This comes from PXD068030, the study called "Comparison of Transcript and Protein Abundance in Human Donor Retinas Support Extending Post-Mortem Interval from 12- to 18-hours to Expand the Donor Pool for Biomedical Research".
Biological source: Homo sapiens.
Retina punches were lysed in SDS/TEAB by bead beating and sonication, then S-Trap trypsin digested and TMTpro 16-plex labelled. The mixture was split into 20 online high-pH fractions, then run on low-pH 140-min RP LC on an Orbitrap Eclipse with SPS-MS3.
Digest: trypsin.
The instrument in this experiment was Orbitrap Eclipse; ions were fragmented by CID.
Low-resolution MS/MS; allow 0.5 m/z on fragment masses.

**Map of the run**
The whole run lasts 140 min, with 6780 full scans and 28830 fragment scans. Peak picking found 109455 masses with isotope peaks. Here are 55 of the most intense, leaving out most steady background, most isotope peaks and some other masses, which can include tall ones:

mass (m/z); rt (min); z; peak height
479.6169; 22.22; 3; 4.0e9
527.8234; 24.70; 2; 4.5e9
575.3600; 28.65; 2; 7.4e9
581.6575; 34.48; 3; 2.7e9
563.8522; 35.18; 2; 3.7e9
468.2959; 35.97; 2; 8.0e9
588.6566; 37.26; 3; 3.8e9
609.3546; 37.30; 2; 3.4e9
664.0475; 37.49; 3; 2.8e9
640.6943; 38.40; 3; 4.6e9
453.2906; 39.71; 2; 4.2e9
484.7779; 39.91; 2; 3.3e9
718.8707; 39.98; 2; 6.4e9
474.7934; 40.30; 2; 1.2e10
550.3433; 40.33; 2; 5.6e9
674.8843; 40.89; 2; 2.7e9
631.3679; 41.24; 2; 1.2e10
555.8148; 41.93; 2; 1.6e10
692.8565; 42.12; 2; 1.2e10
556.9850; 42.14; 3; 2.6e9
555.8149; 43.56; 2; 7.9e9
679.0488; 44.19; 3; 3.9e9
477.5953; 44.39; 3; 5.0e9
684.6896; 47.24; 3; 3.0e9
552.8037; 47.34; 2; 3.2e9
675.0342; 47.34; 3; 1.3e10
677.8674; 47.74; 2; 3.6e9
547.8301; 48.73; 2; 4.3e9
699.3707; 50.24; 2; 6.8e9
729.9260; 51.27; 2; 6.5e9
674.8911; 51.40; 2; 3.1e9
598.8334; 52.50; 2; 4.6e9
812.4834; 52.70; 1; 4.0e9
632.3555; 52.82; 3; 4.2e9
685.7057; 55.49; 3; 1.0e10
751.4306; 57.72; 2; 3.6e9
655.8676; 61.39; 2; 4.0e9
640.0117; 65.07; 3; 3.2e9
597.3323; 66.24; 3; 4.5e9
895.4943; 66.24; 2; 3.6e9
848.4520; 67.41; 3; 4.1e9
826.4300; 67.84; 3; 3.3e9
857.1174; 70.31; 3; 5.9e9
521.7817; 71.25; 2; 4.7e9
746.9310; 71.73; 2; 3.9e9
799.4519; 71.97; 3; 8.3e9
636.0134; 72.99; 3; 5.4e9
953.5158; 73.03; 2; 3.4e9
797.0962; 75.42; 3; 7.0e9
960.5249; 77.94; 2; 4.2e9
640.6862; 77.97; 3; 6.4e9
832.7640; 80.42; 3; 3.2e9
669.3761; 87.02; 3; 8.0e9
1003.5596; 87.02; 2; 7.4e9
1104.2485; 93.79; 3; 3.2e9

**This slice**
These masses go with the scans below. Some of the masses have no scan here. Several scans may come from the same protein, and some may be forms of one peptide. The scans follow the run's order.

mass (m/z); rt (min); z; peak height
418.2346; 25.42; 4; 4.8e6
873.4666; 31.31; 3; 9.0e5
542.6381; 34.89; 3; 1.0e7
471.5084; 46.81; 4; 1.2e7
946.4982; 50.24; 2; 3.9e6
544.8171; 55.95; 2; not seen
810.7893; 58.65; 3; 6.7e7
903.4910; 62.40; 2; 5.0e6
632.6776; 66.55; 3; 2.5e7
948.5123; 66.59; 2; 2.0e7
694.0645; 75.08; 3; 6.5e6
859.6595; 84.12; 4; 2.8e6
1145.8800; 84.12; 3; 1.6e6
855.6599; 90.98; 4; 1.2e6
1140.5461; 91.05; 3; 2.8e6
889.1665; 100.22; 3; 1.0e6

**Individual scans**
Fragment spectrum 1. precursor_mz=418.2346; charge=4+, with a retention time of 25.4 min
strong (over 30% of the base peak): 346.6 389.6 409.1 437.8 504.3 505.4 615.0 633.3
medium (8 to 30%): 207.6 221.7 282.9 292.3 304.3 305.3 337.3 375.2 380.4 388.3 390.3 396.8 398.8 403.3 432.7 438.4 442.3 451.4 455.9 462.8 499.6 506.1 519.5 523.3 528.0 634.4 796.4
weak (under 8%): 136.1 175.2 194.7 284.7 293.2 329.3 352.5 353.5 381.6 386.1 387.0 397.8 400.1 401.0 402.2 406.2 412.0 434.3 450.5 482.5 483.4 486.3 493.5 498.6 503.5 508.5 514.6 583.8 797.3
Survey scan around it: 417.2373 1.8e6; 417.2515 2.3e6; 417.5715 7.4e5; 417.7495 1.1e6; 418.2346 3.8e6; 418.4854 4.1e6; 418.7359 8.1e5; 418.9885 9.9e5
Peak annotations: imm(Y) at 136.1 | y1 at 175.2 | b1^2+ at 221.7 | y2 at 304.3 | y3 at 375.2 | b4^3+ or y6-H2O^2+ at 389.6 | y6^2+ at 398.8 | b2^2+ at 437.8 | b1 at 442.3 | y4-H2O at 486.3 | b7^3+ at 499.6 | y4 at 504.3 | b3^2+ at 519.5 | y7^2+ at 615.0 | y5 at 633.3 | y5 13C at 634.4 | y6 at 796.4 | y6 13C at 797.3
ID: (tmtpro)-HK(tmtpro)YEEAER
Assignment confidence: 0.99

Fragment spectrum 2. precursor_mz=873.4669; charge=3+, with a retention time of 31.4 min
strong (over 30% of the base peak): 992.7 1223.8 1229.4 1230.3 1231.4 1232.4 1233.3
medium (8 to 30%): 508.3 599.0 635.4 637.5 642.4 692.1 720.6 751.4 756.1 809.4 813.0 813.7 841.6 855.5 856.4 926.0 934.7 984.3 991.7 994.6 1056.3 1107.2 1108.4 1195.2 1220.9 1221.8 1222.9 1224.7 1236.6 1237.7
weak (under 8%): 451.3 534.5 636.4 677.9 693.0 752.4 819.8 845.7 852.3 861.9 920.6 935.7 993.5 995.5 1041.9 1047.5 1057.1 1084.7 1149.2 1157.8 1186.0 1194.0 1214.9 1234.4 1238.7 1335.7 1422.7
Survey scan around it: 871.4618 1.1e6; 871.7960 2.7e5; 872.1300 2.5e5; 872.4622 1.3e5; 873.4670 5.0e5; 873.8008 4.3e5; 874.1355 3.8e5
Peak annotations: y1 at 451.3 | y2 at 508.3 | b5^2+ at 534.5 | b6^2+ at 599.0 | b4 at 635.4 | b4 13C at 636.4 | y3 at 637.5 | b7^2+ at 642.4 | b8^2+ at 692.1 | b9^2+ at 720.6 | y4 at 751.4 | y4 13C at 752.4 | b10^2+ at 756.1 | b11^2+ at 813.0 | b13^2+ at 934.7 | b14^2+ at 991.7 | y13^2+ at 992.7 | y6 at 994.6 | y6 13C at 995.5 | b15^2+ at 1056.3 | b16^2+ at 1084.7 | y16^2+ at 1107.2 | y9 at 1236.6 | y9 13C at 1237.7 | y10 at 1335.7 | y11 at 1422.7
ID: (tmtpro)-TGGDK(tmtpro)ESVGANNENEGK(tmtpro)
Assignment confidence: 0.99

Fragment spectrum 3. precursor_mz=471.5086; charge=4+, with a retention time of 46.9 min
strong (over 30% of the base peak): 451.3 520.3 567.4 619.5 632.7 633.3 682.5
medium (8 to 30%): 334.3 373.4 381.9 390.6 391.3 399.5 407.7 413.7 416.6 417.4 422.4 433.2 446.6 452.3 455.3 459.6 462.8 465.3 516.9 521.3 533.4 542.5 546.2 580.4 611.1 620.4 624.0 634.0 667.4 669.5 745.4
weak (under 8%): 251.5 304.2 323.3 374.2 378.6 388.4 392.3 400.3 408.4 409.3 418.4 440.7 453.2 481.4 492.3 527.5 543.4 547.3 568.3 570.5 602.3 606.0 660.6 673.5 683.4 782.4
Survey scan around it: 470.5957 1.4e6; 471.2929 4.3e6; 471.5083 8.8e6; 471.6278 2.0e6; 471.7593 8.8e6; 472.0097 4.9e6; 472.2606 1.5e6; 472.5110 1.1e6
Peak annotations: y2 at 304.2 | y10^3+ at 422.4 | y3 at 433.2 | y8^2+ at 516.9 | b2 at 520.3 | b2 13C at 521.3 | b7-H2O^2+ at 542.5 | y4 at 546.2 | y4 13C at 547.3 | y9^2+ at 567.4 | b3-NH3 at 602.3 | b3 or b8^2+ at 619.5 | y10^2+ at 632.7 | b9^2+ at 669.5 | y11^2+ at 682.5 | y6 at 782.4
ID: (tmtpro)-SQVMTHLHVIEER
Assignment confidence: 0.99

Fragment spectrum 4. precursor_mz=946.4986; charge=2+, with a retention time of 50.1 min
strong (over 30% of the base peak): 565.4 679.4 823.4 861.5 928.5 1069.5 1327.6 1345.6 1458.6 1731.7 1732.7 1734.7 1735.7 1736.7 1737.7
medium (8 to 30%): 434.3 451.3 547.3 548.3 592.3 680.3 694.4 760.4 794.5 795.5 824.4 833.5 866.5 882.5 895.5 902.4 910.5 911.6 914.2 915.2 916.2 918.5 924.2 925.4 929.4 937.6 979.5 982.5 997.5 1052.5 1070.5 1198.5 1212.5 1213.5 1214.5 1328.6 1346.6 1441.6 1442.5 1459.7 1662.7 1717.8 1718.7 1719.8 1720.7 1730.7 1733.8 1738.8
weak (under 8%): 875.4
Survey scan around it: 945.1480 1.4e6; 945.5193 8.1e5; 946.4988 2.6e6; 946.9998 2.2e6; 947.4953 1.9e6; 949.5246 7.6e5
Peak annotations: b1 at 434.3 | y1 at 451.3 | b2 at 547.3 | y2 at 565.4 | y3 at 680.3 | b3 at 694.4 | y4 at 794.5 | b4 at 823.4 | b4 13C at 824.4 | a5 at 882.5 | y5 at 895.5 | b5 at 910.5 | b5 13C at 911.6 | p-H2O^2+ at 937.6 | b6-H2O at 979.5 | y6 at 982.5 | b6 at 997.5 | y7-NH3 at 1052.5 | y7 at 1069.5 | y7 13C at 1070.5 | y8 at 1198.5 | b8 at 1212.5 | b9 at 1327.6 | y9 at 1345.6 | y9 13C at 1346.6 | b10 at 1441.6 | b10 13C at 1442.5 | y10 at 1458.6 | y10 13C at 1459.7
ID: (tmtpro)-ELFESSTNN(deam)NK(tmtpro)
Assignment confidence: 0.90
Close rivals: (tmtpro)-ELFESSTN(deam)NNK(tmtpro) - 0.10

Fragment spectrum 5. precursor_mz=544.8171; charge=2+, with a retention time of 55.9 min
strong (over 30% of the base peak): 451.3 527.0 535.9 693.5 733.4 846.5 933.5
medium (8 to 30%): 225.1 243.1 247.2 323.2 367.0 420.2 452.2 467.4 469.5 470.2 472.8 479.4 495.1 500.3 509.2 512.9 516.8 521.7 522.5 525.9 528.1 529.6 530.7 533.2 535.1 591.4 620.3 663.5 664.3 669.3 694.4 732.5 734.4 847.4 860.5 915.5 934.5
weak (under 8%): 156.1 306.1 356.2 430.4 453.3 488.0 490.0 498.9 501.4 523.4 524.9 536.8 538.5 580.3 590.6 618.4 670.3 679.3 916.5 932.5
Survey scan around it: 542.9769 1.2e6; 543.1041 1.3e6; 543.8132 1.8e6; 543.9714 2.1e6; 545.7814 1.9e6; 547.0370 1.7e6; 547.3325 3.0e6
Peak annotations: y1 at 156.1 | y2-H2O at 225.1 | y2 at 243.1 | y3 at 356.2 | b1 at 420.2 | b2 at 533.2 | p-H2O^2+ at 535.9 | b3 at 620.3 | y6 at 669.3 | y6 13C at 670.3 | b4 at 733.4 | b4 13C at 734.4 | b5 at 846.5 | b5 13C at 847.4 | b6-H2O at 915.5 | b6 at 933.5 | b6 13C at 934.5
ID: (tmtpro)-DLSLLSH
Assignment confidence: 0.99

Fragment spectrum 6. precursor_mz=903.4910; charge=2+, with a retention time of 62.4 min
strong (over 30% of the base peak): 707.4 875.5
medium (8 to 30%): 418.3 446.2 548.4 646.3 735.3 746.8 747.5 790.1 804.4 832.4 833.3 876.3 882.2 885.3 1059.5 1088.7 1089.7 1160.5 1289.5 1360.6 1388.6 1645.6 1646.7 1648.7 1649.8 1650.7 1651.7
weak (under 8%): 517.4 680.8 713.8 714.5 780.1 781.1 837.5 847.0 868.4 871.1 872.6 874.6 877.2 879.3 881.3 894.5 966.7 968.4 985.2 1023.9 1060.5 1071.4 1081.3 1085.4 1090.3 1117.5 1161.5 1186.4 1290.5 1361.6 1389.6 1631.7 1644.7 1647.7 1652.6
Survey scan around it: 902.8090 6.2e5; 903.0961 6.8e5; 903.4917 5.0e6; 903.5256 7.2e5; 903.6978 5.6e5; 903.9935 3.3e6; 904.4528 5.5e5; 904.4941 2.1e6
Peak annotations: b1 at 418.3 | y4 at 446.2 | b2 at 517.4 | b3 at 646.3 | b4 at 747.5 | p-H2O^2+ at 894.5 | y9 at 1059.5 | y9 13C at 1060.5 | b7 at 1117.5 | y10 at 1160.5 | y10 13C at 1161.5 | y11 at 1289.5 | y11 13C at 1290.5 | b9 at 1360.6 | b9 13C at 1361.6 | y12 at 1388.6 | y12 13C at 1389.6 | b12 at 1631.7
ID: (tmtpro)-LVETPC(cam)IQDSLAR
Assignment confidence: 0.99

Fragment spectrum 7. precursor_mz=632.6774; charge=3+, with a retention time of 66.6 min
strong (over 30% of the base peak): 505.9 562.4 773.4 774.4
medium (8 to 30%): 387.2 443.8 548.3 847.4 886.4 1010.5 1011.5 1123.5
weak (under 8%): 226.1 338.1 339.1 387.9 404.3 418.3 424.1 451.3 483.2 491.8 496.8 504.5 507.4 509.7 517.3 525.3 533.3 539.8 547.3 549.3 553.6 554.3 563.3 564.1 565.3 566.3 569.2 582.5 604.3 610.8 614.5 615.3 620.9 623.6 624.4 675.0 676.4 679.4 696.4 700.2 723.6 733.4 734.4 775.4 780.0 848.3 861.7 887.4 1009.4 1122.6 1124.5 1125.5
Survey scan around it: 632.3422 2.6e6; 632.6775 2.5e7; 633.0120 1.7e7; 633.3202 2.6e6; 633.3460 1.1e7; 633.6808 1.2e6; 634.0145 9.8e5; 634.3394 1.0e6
Peak annotations: y3^2+ at 226.1 | y6^2+ at 387.2 | y7^2+ at 443.8 | y3 at 451.3 | b6^2+ at 505.9 | y4 at 548.3 | y4 13C at 549.3 | b7^2+ at 562.4 | y9^2+ at 582.5 | b4 at 733.4 | b4 13C at 734.4 | y6 at 773.4 | y6 13C at 774.4 | b5 at 847.4 | b5 13C at 848.3 | b12^2+ at 861.7 | y7 at 886.4 | y7 13C at 887.4 | b6 at 1010.5 | b6 13C at 1011.5 | b7 at 1123.5 | b7 13C at 1124.5
ID: (tmtpro)-IEGENYLPQPIYR
Assignment confidence: 0.99

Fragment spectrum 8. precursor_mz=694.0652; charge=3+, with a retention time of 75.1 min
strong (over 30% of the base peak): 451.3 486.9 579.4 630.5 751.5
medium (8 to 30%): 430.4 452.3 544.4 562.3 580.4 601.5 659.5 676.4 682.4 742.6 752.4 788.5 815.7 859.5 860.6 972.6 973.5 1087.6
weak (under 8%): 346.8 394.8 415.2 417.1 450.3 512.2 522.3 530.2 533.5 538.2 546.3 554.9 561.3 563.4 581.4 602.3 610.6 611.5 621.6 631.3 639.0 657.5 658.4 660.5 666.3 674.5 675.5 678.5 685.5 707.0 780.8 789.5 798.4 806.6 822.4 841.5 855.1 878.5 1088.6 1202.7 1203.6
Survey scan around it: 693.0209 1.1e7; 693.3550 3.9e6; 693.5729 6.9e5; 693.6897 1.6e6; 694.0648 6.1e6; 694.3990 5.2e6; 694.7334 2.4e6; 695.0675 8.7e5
Peak annotations: y3^2+ at 346.8 | b6^2+ at 430.4 | y1 at 451.3 | y1 13C at 452.3 | b7^2+ at 486.9 | b8^2+ at 544.4 | y7^2+ at 554.9 | y2-NH3 at 562.3 | y2-NH3 13C at 563.4 | y2 at 579.4 | y2 13C at 580.4 | y8^2+ at 611.5 | b10^2+ at 630.5 | b4 at 659.5 | b4 13C at 660.5 | y3-H2O at 674.5 | y3-NH3 at 675.5 | b12-H2O^2+ at 742.6 | b12^2+ at 751.5 | b5 at 788.5 | b5 13C at 789.5 | b13^2+ at 815.7 | b6-H2O at 841.5 | b6 at 859.5 | b6 13C at 860.6 | y5 at 878.5 | b7 at 972.6 | b7 13C at 973.5 | b8 at 1087.6 | b8 13C at 1088.6 | b9 at 1202.7
ID: (tmtpro)-VAAIEALN(deam)DGELQK(tmtpro)
Assignment confidence: 0.99

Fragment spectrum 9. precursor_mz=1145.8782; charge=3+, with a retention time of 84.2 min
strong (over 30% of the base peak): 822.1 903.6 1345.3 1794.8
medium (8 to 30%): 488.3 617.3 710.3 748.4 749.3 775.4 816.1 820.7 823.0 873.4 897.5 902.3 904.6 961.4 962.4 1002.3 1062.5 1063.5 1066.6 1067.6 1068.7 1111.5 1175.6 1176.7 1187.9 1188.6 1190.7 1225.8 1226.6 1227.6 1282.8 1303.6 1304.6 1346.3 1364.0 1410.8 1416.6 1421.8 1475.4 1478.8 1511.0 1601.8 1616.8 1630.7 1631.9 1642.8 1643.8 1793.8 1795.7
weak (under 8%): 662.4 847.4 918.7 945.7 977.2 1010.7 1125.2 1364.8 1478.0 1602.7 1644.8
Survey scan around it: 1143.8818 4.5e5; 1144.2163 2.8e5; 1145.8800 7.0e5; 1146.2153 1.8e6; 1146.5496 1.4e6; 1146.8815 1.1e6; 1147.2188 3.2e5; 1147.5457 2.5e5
Peak annotations: y4 at 488.3 | y5 at 617.3 | b3 at 662.4 | y6 at 748.4 | y6 13C at 749.3 | b4 at 775.4 | y14^2+ at 822.1 | y7 at 847.4 | y15^2+ or b5 at 903.6 | y8 at 961.4 | y8 13C at 962.4 | y16^2+ at 977.2 | b13^2+ at 1010.7 | y9 at 1062.5 | y9 13C at 1063.5 | b6 at 1066.6 | y10 at 1175.6 | y19-H2O^2+ at 1176.7 | b16^2+ at 1187.9 | b7 at 1226.6 | b7 13C at 1227.6 | y11 at 1303.6 | y12 at 1416.6 | b10 at 1630.7 | y14 at 1642.8 | b11 at 1793.8 | b11 13C at 1794.8
ID: (tmtpro)-EEVLQYC(cam)QEM(ox)YPELQITNVMEANQR
Assignment confidence: 0.99

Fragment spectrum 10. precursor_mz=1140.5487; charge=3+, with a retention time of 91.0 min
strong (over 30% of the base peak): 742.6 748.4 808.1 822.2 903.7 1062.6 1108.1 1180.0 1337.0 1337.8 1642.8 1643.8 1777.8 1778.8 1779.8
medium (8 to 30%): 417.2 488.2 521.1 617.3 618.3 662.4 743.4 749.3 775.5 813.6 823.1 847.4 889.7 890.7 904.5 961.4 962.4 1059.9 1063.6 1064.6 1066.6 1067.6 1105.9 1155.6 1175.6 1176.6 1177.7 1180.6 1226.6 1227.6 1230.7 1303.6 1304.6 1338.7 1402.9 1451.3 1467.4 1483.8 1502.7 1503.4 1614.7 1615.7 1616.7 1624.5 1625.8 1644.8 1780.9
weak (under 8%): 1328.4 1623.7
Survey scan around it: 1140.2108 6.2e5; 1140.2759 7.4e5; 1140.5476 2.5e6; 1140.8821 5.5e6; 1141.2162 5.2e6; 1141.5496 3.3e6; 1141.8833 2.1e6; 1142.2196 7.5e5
Compared with scan 9, this peptide measures about 15.99 Da lighter. Recurring here: scan 9's y6, y7, y8, y9, y10, y11, y14 and y14^2+. Moved by the same mass, divided by the ion's charge: scan 9's b10 to 1614.7, b11 to 1777.8, b16^2+ to 1180.0.
Peak annotations: y3 at 417.2 | y4 at 488.2 | y5 at 617.3 | y5 13C at 618.3 | b3 at 662.4 | y6 at 748.4 | y6 13C at 749.3 | b4 at 775.5 | b10^2+ at 808.1 | y14^2+ at 822.2 | y7 at 847.4 | y15^2+ at 903.7 | y8 at 961.4 | y8 13C at 962.4 | y9 at 1062.6 | y9 13C at 1063.6 | b6 at 1066.6 | b6 13C at 1067.6 | y10 at 1175.6 | y10 13C at 1176.6 | b16^2+ at 1180.0 | b7 at 1226.6 | y11 at 1303.6 | b19-NH3^2+ at 1328.4 | b19^2+ at 1337.0 | b9 at 1483.8 | b22^2+ at 1502.7 | b10 at 1614.7 | b10 13C at 1615.7 | b24^2+ at 1623.7 | y14 at 1642.8 | b11 at 1777.8 | b11 13C at 1778.8
ID: (tmtpro)-EEVLQYC(cam)QEMYPELQITNVMEANQR
Assignment confidence: 0.99

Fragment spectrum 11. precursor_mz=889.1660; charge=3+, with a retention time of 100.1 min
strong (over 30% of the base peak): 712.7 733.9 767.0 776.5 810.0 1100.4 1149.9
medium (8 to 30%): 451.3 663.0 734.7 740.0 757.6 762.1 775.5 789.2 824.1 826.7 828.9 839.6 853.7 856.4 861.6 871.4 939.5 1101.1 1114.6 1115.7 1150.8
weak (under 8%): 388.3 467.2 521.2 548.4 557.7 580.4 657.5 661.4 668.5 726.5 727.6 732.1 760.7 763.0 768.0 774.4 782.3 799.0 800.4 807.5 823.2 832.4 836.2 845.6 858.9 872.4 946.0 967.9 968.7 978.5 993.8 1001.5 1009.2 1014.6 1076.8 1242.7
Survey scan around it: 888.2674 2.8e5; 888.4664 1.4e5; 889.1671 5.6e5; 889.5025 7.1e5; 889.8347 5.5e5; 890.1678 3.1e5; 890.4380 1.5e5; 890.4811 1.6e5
Peak annotations: y4 at 467.2 | b10^2+ at 712.7 | b4-H2O at 757.6 | b11^2+ at 762.1 | b4 at 775.5 | y11^2+ at 776.5 | y12-H2O^2+ at 824.1 | b12^2+ at 826.7 | y14^2+ at 946.0 | b6 at 1001.5 | y6 at 1014.6 | b14^2+ at 1100.4 | b7 at 1114.6 | b7 13C at 1115.7 | b15^2+ at 1149.9
ID: (tmtpro)-IEEVPELPLVVEDK(tmtpro)VEGY
Assignment confidence: 0.99

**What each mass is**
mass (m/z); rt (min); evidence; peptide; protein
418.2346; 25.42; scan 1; (tmtpro)-HK(tmtpro)YEEAER; a variant or close relative of EEF1D
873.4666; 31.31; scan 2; (tmtpro)-TGGDK(tmtpro)ESVGANNENEGK(tmtpro); DST
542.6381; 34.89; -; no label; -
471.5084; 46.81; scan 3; (tmtpro)-SQVMTHLHVIEER; APLP2
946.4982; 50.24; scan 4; (tmtpro)-ELFESSTNN(deam)NK(tmtpro) (site uncertain); MYO6
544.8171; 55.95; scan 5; (tmtpro)-DLSLLSH; CRYZ
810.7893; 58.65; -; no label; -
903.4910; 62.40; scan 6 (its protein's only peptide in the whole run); (tmtpro)-LVETPC(cam)IQDSLAR; HHAT (rests on one peptide)
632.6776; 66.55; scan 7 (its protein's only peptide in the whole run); (tmtpro)-IEGENYLPQPIYR; SELENOT (rests on one peptide)
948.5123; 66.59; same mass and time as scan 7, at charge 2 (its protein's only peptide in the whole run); (tmtpro)-IEGENYLPQPIYR; SELENOT (rests on one peptide)
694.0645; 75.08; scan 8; (tmtpro)-VAAIEALN(deam)DGELQK(tmtpro); ST13 (or a close relative)
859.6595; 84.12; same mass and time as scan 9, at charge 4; (tmtpro)-EEVLQYC(cam)QEM(ox)YPELQITNVMEANQR; APLP2
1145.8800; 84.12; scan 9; (tmtpro)-EEVLQYC(cam)QEM(ox)YPELQITNVMEANQR; APLP2
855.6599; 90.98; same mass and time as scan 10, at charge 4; (tmtpro)-EEVLQYC(cam)QEMYPELQITNVMEANQR; APLP2
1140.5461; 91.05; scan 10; (tmtpro)-EEVLQYC(cam)QEMYPELQITNVMEANQR; APLP2
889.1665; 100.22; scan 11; (tmtpro)-IEEVPELPLVVEDK(tmtpro)VEGY; RPL4

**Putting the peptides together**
- Scans 3, 9 and 10: 2 peptides of Amyloid beta precursor like protein 2 (APLP2, Q06481). These scans cover residues 85-109 and 527-539 of its 763 residues.